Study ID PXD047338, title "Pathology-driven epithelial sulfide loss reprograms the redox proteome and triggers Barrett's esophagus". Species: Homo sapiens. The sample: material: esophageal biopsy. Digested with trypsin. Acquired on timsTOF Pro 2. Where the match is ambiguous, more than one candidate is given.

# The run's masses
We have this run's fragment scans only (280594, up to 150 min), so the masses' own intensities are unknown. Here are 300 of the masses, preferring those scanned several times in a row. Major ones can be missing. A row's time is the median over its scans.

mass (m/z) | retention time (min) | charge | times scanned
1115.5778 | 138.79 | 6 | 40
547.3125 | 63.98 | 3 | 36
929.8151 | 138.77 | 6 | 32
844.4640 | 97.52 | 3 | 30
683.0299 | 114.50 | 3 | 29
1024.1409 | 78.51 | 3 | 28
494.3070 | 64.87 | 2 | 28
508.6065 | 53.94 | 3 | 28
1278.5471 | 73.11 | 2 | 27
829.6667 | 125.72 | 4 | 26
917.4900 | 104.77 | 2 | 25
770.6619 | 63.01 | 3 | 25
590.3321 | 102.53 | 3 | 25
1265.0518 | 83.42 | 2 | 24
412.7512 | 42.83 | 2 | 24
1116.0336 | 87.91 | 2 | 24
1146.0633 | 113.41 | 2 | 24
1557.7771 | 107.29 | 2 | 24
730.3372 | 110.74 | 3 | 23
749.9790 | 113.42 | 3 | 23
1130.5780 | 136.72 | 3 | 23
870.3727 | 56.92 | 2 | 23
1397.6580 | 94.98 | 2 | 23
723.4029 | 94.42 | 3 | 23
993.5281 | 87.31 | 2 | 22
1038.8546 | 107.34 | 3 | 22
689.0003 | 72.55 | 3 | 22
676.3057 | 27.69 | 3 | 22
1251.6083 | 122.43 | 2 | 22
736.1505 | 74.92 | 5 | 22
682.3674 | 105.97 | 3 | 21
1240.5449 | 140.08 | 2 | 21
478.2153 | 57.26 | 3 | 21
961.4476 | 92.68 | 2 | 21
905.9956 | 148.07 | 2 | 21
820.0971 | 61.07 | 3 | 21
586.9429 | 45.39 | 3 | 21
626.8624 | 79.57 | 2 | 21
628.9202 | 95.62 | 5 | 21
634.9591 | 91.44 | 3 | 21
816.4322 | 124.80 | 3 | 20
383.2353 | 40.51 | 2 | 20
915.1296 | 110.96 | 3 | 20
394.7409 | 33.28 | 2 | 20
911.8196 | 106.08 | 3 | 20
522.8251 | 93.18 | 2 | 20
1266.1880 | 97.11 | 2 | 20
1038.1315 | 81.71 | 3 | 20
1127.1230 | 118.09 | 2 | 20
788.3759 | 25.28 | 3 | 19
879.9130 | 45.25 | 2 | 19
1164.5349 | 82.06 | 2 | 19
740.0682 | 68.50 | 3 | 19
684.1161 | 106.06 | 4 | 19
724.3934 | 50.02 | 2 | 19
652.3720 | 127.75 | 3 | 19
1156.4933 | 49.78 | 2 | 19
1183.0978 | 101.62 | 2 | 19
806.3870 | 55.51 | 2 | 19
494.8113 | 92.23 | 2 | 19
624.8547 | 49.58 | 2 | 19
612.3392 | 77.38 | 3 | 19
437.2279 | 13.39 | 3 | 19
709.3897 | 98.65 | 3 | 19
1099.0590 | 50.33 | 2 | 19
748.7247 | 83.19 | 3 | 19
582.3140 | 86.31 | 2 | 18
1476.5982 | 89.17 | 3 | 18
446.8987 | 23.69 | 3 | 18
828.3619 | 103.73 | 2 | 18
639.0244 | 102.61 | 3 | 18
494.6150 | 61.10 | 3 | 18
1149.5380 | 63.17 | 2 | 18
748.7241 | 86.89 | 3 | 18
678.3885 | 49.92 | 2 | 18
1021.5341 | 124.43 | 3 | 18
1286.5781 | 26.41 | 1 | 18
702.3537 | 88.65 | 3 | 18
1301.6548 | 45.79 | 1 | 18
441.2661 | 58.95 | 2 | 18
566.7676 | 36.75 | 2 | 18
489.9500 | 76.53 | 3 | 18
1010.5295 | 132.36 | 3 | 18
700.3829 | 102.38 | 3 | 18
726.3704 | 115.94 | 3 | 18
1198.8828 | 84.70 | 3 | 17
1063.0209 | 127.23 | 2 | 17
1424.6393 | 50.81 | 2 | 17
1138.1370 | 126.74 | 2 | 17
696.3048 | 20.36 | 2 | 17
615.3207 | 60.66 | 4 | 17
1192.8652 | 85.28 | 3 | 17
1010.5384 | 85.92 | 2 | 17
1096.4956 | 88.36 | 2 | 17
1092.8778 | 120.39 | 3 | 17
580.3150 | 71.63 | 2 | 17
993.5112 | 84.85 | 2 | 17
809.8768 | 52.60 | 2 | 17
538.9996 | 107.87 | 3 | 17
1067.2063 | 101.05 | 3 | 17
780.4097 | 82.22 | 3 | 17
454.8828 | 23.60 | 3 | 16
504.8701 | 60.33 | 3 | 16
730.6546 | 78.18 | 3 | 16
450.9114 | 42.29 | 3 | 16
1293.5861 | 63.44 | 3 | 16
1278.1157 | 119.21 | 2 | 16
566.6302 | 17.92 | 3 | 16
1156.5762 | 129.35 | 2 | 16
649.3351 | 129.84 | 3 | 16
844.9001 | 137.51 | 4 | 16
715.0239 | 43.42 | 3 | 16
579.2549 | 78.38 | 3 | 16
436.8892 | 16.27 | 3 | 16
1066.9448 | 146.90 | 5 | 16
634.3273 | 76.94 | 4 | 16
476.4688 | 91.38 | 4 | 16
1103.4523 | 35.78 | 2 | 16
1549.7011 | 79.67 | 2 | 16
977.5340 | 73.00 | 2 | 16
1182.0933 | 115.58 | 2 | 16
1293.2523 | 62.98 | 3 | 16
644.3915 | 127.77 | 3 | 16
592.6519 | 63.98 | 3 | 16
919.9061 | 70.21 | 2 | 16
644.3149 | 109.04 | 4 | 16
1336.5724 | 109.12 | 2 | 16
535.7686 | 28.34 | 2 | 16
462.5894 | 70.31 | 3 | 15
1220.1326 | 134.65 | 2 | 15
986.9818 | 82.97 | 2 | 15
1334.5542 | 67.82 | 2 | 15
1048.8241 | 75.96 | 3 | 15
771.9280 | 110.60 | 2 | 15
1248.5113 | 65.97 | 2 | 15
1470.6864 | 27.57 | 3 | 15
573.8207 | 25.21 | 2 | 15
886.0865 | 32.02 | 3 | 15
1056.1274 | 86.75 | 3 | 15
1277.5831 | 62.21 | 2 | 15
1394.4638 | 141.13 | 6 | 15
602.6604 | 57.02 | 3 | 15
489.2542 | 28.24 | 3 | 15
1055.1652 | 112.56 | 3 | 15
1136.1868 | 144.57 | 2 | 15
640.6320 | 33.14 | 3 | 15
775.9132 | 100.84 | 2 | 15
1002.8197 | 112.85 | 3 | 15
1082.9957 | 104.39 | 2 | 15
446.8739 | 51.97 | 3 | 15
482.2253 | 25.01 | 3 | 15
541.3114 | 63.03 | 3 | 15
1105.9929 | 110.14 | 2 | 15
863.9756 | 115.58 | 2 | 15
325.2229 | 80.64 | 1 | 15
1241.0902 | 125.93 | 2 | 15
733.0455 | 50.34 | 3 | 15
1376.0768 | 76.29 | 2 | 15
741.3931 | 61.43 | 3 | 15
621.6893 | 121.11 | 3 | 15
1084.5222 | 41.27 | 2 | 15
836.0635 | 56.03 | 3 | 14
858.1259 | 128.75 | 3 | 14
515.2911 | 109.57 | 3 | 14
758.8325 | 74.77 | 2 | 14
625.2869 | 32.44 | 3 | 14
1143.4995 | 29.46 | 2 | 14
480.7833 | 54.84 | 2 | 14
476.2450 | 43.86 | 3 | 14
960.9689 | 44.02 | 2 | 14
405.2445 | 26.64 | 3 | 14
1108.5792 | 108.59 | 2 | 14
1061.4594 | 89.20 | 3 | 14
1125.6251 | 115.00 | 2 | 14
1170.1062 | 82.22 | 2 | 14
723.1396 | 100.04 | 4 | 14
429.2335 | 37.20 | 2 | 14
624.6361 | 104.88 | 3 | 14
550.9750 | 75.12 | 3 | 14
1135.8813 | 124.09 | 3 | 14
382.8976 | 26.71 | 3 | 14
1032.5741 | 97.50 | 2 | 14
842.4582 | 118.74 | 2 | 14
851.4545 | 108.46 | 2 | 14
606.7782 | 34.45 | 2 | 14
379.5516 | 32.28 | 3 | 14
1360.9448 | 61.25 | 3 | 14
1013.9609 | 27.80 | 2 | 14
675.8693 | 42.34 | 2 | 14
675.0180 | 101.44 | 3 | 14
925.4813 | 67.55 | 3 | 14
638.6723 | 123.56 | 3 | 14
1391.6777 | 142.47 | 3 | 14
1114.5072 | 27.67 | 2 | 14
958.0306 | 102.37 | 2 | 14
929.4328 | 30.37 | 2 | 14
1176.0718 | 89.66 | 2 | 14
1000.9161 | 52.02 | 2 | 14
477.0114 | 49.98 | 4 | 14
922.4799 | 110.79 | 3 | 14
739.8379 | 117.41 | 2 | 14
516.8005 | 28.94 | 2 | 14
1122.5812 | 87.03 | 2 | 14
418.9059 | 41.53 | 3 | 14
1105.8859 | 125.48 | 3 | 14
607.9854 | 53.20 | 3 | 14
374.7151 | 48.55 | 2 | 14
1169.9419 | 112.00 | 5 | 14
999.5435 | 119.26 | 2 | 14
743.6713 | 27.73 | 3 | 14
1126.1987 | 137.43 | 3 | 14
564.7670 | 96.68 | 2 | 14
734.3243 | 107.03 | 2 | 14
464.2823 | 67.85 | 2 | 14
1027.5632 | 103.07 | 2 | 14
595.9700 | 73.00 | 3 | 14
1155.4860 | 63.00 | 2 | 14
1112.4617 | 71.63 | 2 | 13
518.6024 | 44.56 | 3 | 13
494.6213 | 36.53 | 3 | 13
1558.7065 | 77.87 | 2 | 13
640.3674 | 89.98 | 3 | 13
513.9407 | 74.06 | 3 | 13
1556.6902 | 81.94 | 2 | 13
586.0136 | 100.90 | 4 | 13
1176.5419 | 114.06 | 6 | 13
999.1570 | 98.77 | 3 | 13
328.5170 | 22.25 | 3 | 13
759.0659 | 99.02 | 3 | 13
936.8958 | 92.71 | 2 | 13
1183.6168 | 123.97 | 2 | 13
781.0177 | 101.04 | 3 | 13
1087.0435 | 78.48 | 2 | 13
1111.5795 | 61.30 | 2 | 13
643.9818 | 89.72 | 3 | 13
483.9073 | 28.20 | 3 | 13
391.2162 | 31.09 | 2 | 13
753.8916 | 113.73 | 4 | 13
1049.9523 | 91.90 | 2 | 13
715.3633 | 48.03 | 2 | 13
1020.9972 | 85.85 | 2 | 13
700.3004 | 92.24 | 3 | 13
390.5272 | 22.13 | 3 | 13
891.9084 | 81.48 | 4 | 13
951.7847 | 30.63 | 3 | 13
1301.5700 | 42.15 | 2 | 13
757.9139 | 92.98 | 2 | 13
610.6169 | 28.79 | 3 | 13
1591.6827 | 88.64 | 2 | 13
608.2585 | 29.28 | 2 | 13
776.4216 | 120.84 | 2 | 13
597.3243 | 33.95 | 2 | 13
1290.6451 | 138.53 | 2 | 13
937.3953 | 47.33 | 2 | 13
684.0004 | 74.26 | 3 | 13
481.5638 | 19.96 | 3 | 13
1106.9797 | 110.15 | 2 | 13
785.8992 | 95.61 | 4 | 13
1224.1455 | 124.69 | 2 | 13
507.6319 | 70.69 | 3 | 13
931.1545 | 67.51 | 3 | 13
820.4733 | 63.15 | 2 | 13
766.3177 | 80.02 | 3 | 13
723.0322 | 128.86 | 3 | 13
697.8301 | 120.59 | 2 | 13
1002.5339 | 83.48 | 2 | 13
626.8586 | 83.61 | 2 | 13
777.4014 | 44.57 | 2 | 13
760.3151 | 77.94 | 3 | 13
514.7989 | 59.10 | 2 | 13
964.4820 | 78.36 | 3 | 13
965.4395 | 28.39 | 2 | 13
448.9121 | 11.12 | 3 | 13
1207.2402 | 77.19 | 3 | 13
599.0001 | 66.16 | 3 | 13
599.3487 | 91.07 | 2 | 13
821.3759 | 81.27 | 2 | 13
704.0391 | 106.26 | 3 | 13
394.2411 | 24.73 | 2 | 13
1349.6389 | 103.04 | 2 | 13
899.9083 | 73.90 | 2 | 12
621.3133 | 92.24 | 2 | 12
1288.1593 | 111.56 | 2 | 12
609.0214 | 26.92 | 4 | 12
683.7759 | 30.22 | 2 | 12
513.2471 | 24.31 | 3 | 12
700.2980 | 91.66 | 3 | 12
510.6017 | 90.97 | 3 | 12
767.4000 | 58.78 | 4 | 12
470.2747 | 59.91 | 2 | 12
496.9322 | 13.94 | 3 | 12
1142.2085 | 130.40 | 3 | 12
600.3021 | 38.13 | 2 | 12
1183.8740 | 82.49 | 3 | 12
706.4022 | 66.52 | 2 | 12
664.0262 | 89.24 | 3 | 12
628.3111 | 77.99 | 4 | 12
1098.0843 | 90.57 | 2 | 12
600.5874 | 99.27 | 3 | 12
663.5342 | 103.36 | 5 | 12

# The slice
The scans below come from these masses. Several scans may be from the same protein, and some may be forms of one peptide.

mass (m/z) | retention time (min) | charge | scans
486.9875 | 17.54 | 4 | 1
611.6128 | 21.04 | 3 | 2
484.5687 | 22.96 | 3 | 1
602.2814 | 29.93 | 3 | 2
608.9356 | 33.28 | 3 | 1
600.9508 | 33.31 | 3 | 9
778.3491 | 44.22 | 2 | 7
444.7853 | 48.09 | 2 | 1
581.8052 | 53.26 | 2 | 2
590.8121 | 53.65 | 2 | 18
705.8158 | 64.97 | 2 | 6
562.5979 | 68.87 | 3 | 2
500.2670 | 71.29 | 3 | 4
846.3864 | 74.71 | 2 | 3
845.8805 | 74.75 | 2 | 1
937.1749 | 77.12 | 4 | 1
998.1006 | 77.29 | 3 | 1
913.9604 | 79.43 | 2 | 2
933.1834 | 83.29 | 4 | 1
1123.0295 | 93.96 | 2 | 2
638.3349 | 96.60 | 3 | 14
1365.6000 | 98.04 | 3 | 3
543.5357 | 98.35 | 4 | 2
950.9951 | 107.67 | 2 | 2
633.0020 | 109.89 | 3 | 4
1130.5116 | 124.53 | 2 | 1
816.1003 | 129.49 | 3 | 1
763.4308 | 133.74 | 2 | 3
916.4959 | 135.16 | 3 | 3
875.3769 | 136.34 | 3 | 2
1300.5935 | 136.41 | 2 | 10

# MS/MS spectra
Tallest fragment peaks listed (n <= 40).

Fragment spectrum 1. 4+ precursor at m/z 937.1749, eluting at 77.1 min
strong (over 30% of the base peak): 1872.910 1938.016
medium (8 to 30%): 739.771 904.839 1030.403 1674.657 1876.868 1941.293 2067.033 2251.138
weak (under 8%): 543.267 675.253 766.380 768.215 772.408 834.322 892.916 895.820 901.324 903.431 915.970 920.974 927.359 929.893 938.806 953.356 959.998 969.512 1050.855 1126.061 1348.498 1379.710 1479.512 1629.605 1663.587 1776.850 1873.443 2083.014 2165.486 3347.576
Fragment assignments:
772.41,y6
766.38,y12^2
920.97,y15^2
1938.02,y16
969.51,y16^2
2067.03,y17
904.84,b14^2
953.36,b15^2
895.82,b14-18^2
Plausible peptides: {"KPEDWDEEMDGEW(+31.99)EPPVIQNPEYKGEWKPR": 0.10, "KPEDW(+31.99)DEEMDGEWEPPVIQNPEYKGEWKPR": 0.10, "KPEDWDEEM(+31.99)DGEWEPPVIQNPEYKGEWKPR": 0.10}
The peaks do not settle the modification site.

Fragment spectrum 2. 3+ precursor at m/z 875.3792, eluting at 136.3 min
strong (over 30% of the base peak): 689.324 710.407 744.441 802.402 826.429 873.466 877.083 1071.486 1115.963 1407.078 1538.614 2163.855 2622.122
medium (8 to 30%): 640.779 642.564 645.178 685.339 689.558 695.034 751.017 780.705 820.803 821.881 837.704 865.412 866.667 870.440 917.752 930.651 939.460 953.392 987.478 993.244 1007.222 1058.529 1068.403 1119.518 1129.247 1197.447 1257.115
Fragment assignments:
689.32,y6
802.40,y7
987.48,y9
1058.53,y10
1068.40,b8
Plausible peptides: {"IYDDDFFQNLDGVANALDNVDAR with an aluminium ion in place of three protons (+23.958 Da) (unlocalised)": 0.40}

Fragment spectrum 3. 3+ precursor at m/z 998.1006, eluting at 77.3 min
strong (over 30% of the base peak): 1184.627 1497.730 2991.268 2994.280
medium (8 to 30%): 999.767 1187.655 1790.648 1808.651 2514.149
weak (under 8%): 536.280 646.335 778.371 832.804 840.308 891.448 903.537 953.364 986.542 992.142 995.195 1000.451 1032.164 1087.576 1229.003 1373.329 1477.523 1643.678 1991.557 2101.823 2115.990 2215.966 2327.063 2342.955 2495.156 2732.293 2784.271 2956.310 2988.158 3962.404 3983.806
Fragment assignments:
536.28,y4
778.37,y6
891.45,y7
1087.58,y9
1184.63,y10
1477.52,b12
840.31,b13^2
1808.65,b14
953.36,b15^2
2101.82,b17
2342.96,b19
1229.00,b20^2
1497.73,y12-18
1790.65,b14-18
Plausible peptides: {"KPEDWDEEM(+15.99)DGEW(+15.99)EPPVIQNPEYK": 0.30, "KPEDW(+15.99)DEEMDGEW(+15.99)EPPVIQNPEYK": 0.05}
The peaks do not settle the modification site.

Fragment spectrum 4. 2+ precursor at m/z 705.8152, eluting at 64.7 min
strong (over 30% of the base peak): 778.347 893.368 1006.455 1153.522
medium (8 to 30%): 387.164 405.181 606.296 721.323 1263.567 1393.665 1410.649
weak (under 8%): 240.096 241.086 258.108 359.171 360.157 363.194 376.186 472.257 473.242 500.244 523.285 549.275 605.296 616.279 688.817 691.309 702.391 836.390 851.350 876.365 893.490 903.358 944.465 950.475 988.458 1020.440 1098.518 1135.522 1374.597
Fragment assignments:
363.19,y3
549.28,y4
606.30,y5
721.32,y6
778.35,y7
893.37,y8
1006.46,y9
1153.52,y10
258.11,b2
405.18,b3
1135.52,y10-18
1263.57,y11-18
240.10,b2-18
387.16,b3-18
500.24,b4-18
376.19,internal-FLD
Plausible peptides: {"EQFLDGDGWTSR": 0.99}

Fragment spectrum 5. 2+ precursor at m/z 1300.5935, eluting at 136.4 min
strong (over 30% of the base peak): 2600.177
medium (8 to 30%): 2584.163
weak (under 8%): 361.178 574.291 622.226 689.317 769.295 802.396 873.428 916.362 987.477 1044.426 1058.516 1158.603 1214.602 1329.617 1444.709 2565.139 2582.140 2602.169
Fragment assignments:
361.18,y3
574.29,y5
689.32,y6
802.40,y7
873.43,y8
987.48,y9
1058.52,y10
1214.60,y12
1329.62,y13
622.23,b5
769.30,b6
916.36,b7
1044.43,b8
2600.18,p
Plausible peptides: {"IYDDDFFQNLDGVANALDNVDAR": 0.99}

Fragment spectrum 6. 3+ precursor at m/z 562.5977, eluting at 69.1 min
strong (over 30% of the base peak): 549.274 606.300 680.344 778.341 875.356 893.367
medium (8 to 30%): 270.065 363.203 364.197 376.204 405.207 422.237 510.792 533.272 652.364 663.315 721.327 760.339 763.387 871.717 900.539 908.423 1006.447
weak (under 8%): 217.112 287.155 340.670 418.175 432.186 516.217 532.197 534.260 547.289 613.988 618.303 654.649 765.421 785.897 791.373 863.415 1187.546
Against scan 4, this peptide measures about 275.16 Da heavier. The peaks in common include that scan's y3, y4, y5, y6, y7, y8 and y9. Moved by the same mass: scan 4's b2 to 533.27 (b4 here), b3 to 680.34 (b5 here).
Fragment assignments:
363.20,y3
549.27,y4
606.30,y5
721.33,y6
778.34,y7
893.37,y8
1006.45,y9
405.21,b3
533.27,b4
680.34,b5
340.67,b5^2
760.34,y7-18
875.36,y8-18
663.32,b5-17
432.19,internal-GWTS
Plausible peptides: {"FKEQFLDGDGWTSR": 0.99}

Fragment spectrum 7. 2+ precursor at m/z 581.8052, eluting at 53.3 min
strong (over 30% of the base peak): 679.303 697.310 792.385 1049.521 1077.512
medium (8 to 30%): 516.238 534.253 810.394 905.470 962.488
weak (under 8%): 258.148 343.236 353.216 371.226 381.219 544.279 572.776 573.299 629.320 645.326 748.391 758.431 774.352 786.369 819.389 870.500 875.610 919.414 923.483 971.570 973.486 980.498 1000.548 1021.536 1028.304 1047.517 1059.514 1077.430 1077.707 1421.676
Fragment assignments: none made
Plausible peptides: no confident match

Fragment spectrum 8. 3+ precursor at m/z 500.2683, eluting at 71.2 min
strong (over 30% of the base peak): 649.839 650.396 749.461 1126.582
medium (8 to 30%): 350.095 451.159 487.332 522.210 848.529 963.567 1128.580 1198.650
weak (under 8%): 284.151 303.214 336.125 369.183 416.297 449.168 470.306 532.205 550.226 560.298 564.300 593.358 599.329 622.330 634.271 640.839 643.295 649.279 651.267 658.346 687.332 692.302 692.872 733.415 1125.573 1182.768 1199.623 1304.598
Fragment assignments:
303.21,y2
416.30,y3
487.33,y4
650.40,y5
749.46,y6
848.53,y7
963.57,y8
1126.58,y9
599.33,y10^2
649.84,y11^2
651.27,b6
470.31,y4-17
640.84,y11-18^2
449.17,internal-AM(+31.99)DV
Plausible peptides: {"TVTAM(+31.99)DVVYALKR": 0.90}

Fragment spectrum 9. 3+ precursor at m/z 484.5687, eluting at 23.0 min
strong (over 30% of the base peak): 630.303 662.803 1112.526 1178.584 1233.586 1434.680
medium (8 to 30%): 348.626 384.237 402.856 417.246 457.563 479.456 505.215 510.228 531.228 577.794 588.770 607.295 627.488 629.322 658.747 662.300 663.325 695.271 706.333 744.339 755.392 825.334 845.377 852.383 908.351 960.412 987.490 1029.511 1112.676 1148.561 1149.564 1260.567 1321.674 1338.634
Fragment assignments:
417.25,y3
629.32,y5
744.34,y6
1029.51,y8
588.77,y9^2
662.30,y10^2
1112.53,y9-64
630.30,y10-64^2
1260.57,b10-17
Plausible peptides: {"KFM(+15.99)ERDPDELR": 0.90}

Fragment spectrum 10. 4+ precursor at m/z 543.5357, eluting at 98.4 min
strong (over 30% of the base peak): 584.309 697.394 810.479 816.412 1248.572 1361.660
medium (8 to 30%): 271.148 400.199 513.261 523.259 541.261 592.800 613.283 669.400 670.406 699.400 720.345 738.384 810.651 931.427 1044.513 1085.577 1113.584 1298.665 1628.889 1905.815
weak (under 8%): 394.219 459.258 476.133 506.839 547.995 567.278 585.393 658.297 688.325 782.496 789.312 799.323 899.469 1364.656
Fragment assignments:
816.41,y7
931.43,y8
1044.51,y9
1248.57,y11
1361.66,y12
271.15,b2
400.20,b3
584.31,b5
697.39,b6
810.48,b7
567.28,b5-17
669.40,a6
541.26,internal-PAEKD
Plausible peptides: {"NRELAILLGM(+15.99)LDPAEKDEK": 0.99}

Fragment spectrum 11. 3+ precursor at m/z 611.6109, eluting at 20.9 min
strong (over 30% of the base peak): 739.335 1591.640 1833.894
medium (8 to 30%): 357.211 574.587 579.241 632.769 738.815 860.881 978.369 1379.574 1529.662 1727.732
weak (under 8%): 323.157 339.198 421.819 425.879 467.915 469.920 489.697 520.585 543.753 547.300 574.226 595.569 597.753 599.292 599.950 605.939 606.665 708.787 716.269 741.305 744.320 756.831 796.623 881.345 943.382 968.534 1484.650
Fragment assignments:
978.37,y7
489.70,y7^2
632.77,y10^2
1379.57,y11
738.82,y12^2
1591.64,y13
357.21,b3
1529.66,b13
339.20,b3-18
756.83,b13-17^2
605.94,p-17^3
Plausible peptides: {"IKDPDASKPEDW(+31.99)DER": 0.35}

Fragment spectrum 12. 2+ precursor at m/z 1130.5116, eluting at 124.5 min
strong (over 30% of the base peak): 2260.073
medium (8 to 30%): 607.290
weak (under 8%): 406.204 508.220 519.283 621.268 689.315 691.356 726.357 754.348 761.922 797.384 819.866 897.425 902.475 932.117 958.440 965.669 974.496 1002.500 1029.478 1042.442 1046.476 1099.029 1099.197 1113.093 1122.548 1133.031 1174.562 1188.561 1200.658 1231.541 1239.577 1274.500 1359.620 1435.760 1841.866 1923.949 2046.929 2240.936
Fragment assignments:
406.20,y4
519.28,y5
797.38,y7
1231.54,y11
1359.62,y12
2046.93,y17
508.22,b4
607.29,b5
754.35,b6
1029.48,b8
726.36,a6
Plausible peptides: {"NVM(+15.99)FVFFQGETFDYIGSSR": 0.99}

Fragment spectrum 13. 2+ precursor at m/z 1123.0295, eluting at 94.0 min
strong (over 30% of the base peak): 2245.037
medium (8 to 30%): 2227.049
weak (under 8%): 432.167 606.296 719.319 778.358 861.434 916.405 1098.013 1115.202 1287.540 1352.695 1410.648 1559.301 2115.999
Fragment assignments:
606.30,y5
778.36,y7
1410.65,y12
2116.00,y18
1352.70,b11
916.41,y15-17^2
Plausible peptides: {"EPAVYFKEQFLDGDGWTSR": 0.90}

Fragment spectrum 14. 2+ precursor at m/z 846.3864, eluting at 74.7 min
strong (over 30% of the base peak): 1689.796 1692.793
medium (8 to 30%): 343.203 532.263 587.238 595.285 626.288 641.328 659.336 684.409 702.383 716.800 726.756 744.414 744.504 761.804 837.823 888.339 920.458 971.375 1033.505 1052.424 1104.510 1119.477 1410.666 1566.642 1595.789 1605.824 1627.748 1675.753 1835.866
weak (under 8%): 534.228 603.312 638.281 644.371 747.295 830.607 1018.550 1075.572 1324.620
Fragment assignments:
532.26,y4
603.31,y5
702.38,y6
1104.51,y10
Plausible peptides: {"QISQMADDTVAELDR": 0.90}

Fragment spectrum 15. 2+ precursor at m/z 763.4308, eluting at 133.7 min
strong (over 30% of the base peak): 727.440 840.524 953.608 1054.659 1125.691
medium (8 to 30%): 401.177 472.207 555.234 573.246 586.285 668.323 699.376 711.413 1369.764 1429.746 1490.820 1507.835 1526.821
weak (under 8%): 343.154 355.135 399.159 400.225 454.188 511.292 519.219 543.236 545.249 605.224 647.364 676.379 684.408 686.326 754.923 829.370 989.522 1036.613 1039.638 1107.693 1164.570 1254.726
Fragment assignments:
727.44,y7
840.52,y8
953.61,y9
573.25,b5
686.33,b6
555.23,b5-18
668.32,b6-18
545.25,a5
Plausible peptides: {"M(+15.99)APWALLSPGVLVR": 0.60}

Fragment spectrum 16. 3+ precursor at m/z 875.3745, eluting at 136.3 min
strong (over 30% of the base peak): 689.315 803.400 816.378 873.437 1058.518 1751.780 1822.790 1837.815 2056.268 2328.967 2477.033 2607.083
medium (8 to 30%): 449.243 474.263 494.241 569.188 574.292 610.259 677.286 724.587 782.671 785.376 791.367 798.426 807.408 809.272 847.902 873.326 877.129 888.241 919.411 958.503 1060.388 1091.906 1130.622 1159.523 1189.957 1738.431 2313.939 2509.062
Fragment assignments:
574.29,y5
689.32,y6
873.44,y8
494.24,y9^2
1058.52,y10
785.38,y7-17
1837.82,y17-18
919.41,y17-18^2
Plausible peptides: {"IYDDDFFQNLDGVANALDNVDAR + an aluminium ion in place of three protons (+23.958 Da) (site open)": 0.40}

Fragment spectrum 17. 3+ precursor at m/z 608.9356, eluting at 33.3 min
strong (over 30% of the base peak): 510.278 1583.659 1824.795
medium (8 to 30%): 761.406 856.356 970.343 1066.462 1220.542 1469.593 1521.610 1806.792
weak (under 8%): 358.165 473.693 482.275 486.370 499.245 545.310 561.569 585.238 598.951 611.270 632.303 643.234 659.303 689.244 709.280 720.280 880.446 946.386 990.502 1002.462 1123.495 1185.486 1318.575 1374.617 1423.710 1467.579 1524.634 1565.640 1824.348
Fragment assignments:
970.34,y7
1185.49,y9
856.36,y14^2
1220.54,b11
1824.80,p
Plausible peptides: {"IKDPDASKPEDWDER with an aluminium ion in place of three protons (+23.958 Da) (unlocalised)": 0.40}

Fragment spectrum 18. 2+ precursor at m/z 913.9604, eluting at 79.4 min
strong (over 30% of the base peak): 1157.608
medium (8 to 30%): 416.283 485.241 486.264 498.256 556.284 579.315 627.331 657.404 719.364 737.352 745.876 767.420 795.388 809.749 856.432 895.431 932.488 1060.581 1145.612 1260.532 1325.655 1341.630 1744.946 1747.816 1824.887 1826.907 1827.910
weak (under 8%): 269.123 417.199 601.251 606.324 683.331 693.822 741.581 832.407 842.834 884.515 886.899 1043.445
Fragment assignments:
657.40,y5
932.49,y7
1157.61,y9
579.32,y9^2
485.24,b4
556.28,b5
895.43,b8
1325.66,y11-17
606.32,b6-64
Plausible peptides: {"(-17.03)-QLIM(+15.99)ANPQM(+15.99)QQLIQR": 0.90}

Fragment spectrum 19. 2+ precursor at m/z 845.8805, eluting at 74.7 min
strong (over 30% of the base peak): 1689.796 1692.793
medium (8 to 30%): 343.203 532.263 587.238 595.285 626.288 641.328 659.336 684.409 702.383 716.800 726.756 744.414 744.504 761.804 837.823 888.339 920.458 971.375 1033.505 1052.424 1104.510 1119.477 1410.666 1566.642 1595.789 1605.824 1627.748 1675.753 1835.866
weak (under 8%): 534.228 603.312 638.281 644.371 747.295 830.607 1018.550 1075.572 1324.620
Compared with scan 14, the neutral mass is about 1.01 Da lighter. Shared peaks include that scan's y4, y5, y6 and y10.
Fragment assignments:
532.26,y4
603.31,y5
702.38,y6
1104.51,y10
626.29,y11^2
587.24,b5
888.34,b8
971.38,b9-18
Plausible peptides: {"(-17.03)-QISQM(+15.99)ADDTVAELDR": 0.90}

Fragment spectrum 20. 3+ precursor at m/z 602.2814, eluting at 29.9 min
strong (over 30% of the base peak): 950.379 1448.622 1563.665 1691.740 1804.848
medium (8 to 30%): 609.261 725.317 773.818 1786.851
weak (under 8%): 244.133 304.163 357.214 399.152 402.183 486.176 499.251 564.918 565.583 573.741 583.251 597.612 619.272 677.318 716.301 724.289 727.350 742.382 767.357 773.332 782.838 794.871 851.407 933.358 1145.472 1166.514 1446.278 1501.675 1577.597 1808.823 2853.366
Fragment assignments:
304.16,y2
609.26,y4
724.29,y5
950.38,y7
583.25,y9^2
1448.62,y12
1563.67,y13
1691.74,y14
357.21,b3
727.35,b7
1501.68,b13
933.36,y7-17
716.30,y12-17^2
773.33,y13-18^2
773.82,y13-17^2
399.15,internal-DPDA
499.25,internal-PDASK
Plausible peptides: {"IKDPDASKPEDW(+3.99)DER": 0.90}

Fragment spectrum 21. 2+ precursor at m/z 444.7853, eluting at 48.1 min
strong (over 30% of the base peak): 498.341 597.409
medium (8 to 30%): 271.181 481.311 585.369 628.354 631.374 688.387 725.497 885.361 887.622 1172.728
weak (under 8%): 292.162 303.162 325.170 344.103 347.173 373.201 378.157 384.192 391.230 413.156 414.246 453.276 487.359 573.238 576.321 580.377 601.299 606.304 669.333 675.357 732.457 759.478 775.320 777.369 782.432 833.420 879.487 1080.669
Fragment assignments:
498.34,y4
597.41,y5
725.50,y6
292.16,b2
391.23,b3
271.18,y2-17
481.31,y4-17
580.38,y5-17
Plausible peptides: {"YKVPLIR": 0.85}

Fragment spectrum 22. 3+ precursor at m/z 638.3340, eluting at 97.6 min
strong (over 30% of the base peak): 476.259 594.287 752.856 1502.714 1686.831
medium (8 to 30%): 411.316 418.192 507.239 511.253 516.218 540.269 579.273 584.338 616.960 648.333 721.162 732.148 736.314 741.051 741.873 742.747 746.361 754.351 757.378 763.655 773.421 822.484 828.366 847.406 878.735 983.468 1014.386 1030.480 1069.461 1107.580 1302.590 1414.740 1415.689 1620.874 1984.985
Fragment assignments:
594.29,y10^2
1302.59,y11
1415.69,y12
1502.71,y13
1686.83,y15
983.47,y8-18
Plausible peptides: {"LIALSIDSVEDHLAW(+15.99)SK": 0.35}

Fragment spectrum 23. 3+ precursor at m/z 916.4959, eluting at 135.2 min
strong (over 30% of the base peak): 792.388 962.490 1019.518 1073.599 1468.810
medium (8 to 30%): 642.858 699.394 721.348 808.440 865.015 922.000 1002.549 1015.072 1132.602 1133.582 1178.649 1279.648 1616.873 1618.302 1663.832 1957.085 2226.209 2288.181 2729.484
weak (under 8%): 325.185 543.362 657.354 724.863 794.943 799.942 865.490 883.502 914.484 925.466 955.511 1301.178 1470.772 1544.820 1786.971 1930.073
Fragment assignments:
721.35,y6
792.39,y7
962.49,y9
1019.52,y10
1132.60,y11
1279.65,y12
1002.55,b10
1073.60,b11
699.39,b14^2
1468.81,b15
808.44,b16^2
922.00,b19^2
2226.21,b23
1301.18,b26^2
657.35,y6-64
955.51,y10-64
799.94,b16-17^2
325.19,internal-PIN
Plausible peptides: {"KLAYVAAGDLAPINAFIGGLAAQEVM(+15.99)K": 0.90}

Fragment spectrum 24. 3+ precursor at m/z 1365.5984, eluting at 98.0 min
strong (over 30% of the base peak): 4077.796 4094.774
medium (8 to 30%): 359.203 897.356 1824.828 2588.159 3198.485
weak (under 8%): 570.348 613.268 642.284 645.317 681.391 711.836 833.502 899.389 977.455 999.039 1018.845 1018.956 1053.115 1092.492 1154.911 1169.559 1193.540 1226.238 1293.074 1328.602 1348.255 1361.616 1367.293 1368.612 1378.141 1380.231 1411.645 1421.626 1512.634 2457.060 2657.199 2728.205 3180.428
Fragment assignments:
359.20,y3
1092.49,y11
711.84,y15^2
1824.83,y19
2457.06,y25
1293.07,y26^2
1328.60,y27^2
3198.49,y32
897.36,b7
3180.43,y32-18
1421.63,b12-18
4094.77,p
Plausible peptides: {"M(+15.99)YTDIQEPM(+15.99)LNAAQEQFGGNPFASVGSSSSSGEGTQPSR": 0.60}

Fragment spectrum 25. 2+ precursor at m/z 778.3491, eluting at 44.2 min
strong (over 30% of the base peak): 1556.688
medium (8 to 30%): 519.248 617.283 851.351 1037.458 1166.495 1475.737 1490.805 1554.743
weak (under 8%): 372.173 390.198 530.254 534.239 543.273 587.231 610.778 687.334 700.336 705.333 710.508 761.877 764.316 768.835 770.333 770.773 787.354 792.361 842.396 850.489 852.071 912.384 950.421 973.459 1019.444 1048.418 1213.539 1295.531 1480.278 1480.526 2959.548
Fragment assignments:
530.25,y4
617.28,y5
764.32,y6
851.35,y7
950.42,y8
1037.46,y9
1166.50,y10
1295.53,y11
390.20,b3
519.25,b4
705.33,b6
792.36,b7
787.35,y7-64
973.46,y9-64
1019.44,y9-18
687.33,b6-18
372.17,internal-LEE
Plausible peptides: {"FLEESVSM(+15.99)SPEER": 0.99}

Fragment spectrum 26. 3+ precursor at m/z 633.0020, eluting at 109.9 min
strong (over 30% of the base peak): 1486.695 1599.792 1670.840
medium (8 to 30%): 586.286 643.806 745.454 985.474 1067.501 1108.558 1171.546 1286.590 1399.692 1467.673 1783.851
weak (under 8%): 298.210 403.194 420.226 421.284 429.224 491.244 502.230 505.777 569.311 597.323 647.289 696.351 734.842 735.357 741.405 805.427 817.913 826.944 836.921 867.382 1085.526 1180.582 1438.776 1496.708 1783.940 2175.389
Fragment assignments:
420.23,y3
741.41,y6
985.47,y8
586.29,y10^2
1286.59,y11
643.81,y11^2
1399.69,y12
1486.70,y13
1599.79,y14
1670.84,y15
1783.94,y16
298.21,b3
403.19,y3-17
1067.50,y9-17
735.36,y13-17^2
Plausible peptides: {"LIALSIDSVEDHLAWSK": 0.99}

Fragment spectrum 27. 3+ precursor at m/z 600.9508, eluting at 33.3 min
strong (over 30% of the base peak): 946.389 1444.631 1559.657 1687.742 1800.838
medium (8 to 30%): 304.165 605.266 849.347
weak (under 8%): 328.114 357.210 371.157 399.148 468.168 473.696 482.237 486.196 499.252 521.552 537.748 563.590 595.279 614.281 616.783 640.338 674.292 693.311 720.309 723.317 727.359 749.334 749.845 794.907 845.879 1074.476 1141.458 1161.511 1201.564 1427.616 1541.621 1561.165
Compared with scan 20, the neutral mass is about 3.99 Da lighter. Recurring here: that scan's b3, b7 and y2. Shifted by that mass: scan 20's y4 to 605.27, y5 to 720.31, y7 to 946.39, y12 to 1444.63, y13 to 1559.66.
Fragment assignments:
304.17,y2
605.27,y4
720.31,y5
849.35,y6
946.39,y7
473.70,y7^2
1074.48,y8
537.75,y8^2
1161.51,y9
616.78,y10^2
674.29,y11^2
1444.63,y12
1559.66,y13
1687.74,y14
357.21,b3
640.34,b6
727.36,b7
749.33,b13^2
1427.62,y12-17
1541.62,y13-18
595.28,p-17^3
1800.84,p
328.11,internal-DPD
371.16,internal-PDAS
399.15,internal-DPDA
499.25,internal-PDASK
Plausible peptides: {"IKDPDASKPEDWDER": 0.99}

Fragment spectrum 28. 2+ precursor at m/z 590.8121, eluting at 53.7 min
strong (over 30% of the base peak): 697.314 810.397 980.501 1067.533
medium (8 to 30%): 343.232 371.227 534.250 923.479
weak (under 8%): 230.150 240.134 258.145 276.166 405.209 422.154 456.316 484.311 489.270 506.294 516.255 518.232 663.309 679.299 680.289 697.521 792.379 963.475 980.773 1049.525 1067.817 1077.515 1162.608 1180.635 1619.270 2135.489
Fragment assignments:
276.17,y2
405.21,y3
534.25,y4
697.31,y5
810.40,y6
923.48,y7
980.50,y8
1067.53,y9
258.15,b3
371.23,b4
484.31,b5
679.30,y5-18
680.29,y5-17
792.38,y6-18
963.48,y8-17
1049.53,y9-18
240.13,b3-18
230.15,a3
343.23,a4
456.32,a5
422.15,internal-YEE
Plausible peptides: {"ISGLIYEETR": 0.99}

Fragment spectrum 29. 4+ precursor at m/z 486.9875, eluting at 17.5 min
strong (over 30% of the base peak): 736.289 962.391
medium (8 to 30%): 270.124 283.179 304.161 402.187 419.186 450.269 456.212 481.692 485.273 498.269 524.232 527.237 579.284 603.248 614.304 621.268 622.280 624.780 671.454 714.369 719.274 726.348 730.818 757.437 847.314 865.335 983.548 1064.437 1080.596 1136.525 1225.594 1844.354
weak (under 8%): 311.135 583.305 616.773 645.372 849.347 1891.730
Fragment assignments:
304.16,y2
419.19,y3
621.27,y4
311.14,y4^2
736.29,y5
865.34,y6
962.39,y7
481.69,y7^2
624.78,y10^2
730.82,y12^2
983.55,b9
1080.60,b10
603.25,y4-18
719.27,y5-17
847.31,y6-18
456.21,internal-KDPD
Plausible peptides: {"KIKDPDASKPEDW(+15.99)DER": 0.90}

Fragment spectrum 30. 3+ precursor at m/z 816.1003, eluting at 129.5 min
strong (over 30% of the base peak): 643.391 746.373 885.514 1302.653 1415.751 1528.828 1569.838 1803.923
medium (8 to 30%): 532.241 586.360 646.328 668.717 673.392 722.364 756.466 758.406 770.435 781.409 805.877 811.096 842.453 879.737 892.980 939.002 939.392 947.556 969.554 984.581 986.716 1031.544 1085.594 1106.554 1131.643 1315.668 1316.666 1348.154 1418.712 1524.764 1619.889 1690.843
Fragment assignments:
586.36,y5
643.39,y6
756.47,y7
885.51,y8
984.58,y9
1131.64,y10
1315.67,b12
781.41,b14^2
1690.84,b15
1803.92,b16
1316.67,y12-17
1415.75,y13-17
Plausible peptides: {"GKFPVQLEN(+0.98)VDSFVELGQVALR": 0.60, "GKFPVQ(+0.98)LENVDSFVELGQVALR": 0.25}
The peaks do not settle the modification site.

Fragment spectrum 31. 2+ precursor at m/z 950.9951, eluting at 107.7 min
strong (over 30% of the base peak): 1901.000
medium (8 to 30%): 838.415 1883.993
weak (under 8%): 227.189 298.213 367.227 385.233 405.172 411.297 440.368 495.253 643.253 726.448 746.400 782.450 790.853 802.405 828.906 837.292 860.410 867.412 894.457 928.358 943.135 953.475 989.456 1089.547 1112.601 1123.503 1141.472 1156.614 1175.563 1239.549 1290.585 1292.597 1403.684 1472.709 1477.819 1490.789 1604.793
Compared with scan 26, the neutral mass is about 3.99 Da heavier. Shared peaks include that scan's b3. Moved by the same mass: that scan's y8 to 989.46, y11 to 1290.59, y12 to 1403.68.
Fragment assignments:
495.25,y4
860.41,y7
989.46,y8
1175.56,y10
1290.59,y11
1403.68,y12
802.41,y14^2
894.46,y16^2
298.21,b3
411.30,b4
726.45,b7
1156.61,b11
1477.82,b14
1472.71,y13-18
828.91,y15-18^2
1901.00,p
Plausible peptides: {"LIALSIDSVEDHLAW(+3.99)SK": 0.80}

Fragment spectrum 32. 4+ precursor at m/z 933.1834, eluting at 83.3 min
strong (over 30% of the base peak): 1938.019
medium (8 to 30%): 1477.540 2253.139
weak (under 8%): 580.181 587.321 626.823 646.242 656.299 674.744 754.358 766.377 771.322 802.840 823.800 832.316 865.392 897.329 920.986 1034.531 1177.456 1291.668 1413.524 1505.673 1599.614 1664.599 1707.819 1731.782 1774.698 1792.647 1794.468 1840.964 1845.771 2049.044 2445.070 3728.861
Fragment assignments:
766.38,y12^2
1840.96,y15
920.99,y15^2
1938.02,y16
2253.14,y18
656.30,b5
771.32,b6
646.24,b10^2
674.74,b11^2
1477.54,b12
832.32,b13^2
1792.65,b14
2049.04,y17-18
1599.61,b13-64
823.80,b13-17^2
Plausible peptides: {"KPEDWDEEM(+15.99)DGEWEPPVIQNPEYKGEWKPR": 0.90}

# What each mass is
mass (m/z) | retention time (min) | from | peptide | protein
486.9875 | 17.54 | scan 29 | KIKDPDASKPEDW(+15.99)DER | CALR
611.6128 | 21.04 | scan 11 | IKDPDASKPEDW(+31.99)DER (only a guess) | CALR, if the peptide is right
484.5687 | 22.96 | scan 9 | KFM(+15.99)ERDPDELR | UCHL3
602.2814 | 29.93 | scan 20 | IKDPDASKPEDW(+3.99)DER | CALR
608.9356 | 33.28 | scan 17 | IKDPDASKPEDWDER and an aluminium ion in place of three protons (+23.958 Da), position not fixed by the fragments (only a guess) | CALR, if the peptide is right
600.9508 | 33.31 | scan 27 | IKDPDASKPEDWDER | CALR
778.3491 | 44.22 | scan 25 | FLEESVSM(+15.99)SPEER | UCHL3
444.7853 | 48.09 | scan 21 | YKVPLIR | PGA4 (or a close relative)
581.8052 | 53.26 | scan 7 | unassigned | -
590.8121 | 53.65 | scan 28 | ISGLIYEETR | H4C1
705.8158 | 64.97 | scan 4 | EQFLDGDGWTSR | CALR
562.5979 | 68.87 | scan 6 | FKEQFLDGDGWTSR | CALR
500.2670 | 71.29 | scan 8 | TVTAM(+31.99)DVVYALKR | H4C1
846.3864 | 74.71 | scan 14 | QISQMADDTVAELDR | MRRF
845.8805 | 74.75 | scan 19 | (-17.03)-QISQM(+15.99)ADDTVAELDR | MRRF
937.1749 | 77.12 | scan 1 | KPEDWDEEMDGEW(+31.99)EPPVIQNPEYKGEWKPR (only a guess) | CALR, if the peptide is right
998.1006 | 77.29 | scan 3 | KPEDWDEEM(+15.99)DGEW(+15.99)EPPVIQNPEYK (only a guess) | CALR, if the peptide is right
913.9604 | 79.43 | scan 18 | (-17.03)-QLIM(+15.99)ANPQM(+15.99)QQLIQR | UBQLN2 (or a close relative)
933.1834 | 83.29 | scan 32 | KPEDWDEEM(+15.99)DGEWEPPVIQNPEYKGEWKPR | CALR
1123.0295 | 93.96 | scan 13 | EPAVYFKEQFLDGDGWTSR | CALR
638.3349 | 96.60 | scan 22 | LIALSIDSVEDHLAW(+15.99)SK (only a guess) | PRDX6, if the peptide is right
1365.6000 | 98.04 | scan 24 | M(+15.99)YTDIQEPM(+15.99)LNAAQEQFGGNPFASVGSSSSSGEGTQPSR (uncertain) | UBQLN2, if the peptide is right
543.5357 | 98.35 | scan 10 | NRELAILLGM(+15.99)LDPAEKDEK | PRDX6
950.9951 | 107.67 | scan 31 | LIALSIDSVEDHLAW(+3.99)SK (uncertain) | PRDX6, if the peptide is right
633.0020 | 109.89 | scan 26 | LIALSIDSVEDHLAWSK | PRDX6
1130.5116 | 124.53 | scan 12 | NVM(+15.99)FVFFQGETFDYIGSSR | NCSTN
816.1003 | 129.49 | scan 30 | GKFPVQLEN(+0.98)VDSFVELGQVALR (site uncertain) | NCSTN
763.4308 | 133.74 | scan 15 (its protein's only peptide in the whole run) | M(+15.99)APWALLSPGVLVR (uncertain) | ZDHHC12, if the peptide is right (rests on one peptide)
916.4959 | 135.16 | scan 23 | KLAYVAAGDLAPINAFIGGLAAQEVM(+15.99)K | UBA1
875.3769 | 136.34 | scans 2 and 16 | IYDDDFFQNLDGVANALDNVDAR with an aluminium ion in place of three protons (+23.958 Da); the site is not settled (only a guess) | UBA1, if the peptide is right
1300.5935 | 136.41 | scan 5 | IYDDDFFQNLDGVANALDNVDAR | UBA1

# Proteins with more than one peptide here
- Scans 4, 6, 13, 20, 27, 29 and 32: 6 peptides of Calreticulin (CALR, P27797). These scans cover residues 18-36, 207-222 and 249-278 of its 417 residues. Scans 1, 3, 11 and 17 may belong here too.
- Scans 5 and 23: 2 peptides of Ubiquitin-like modifier-activating enzyme 1 (UBA1, P22314). These scans cover residues 385-411 and 559-581 of its 1058 residues. Scans 2 and 16 may belong here too.
- Scans 8 and 28: 2 peptides of Histone H4 (H4C1, P62805). These scans cover residues 47-56 and 81-93 of its 103 residues.
- Scans 9 and 25: 2 peptides of Ubiquitin carboxyl-terminal hydrolase isozyme L3 (UCHL3, P15374). These scans cover residues 122-134 and 211-221 of its 230 residues.
- Scans 10 and 26: 2 peptides of Peroxiredoxin-6 (PRDX6, P30041). These scans cover residues 68-84 and 107-125 of its 224 residues. Scans 22 and 31 may belong here too.
- Scans 12 and 30: 2 peptides of Nicastrin (NCSTN, Q92542). These scans cover residues 324-342 and 350-371 of its 709 residues.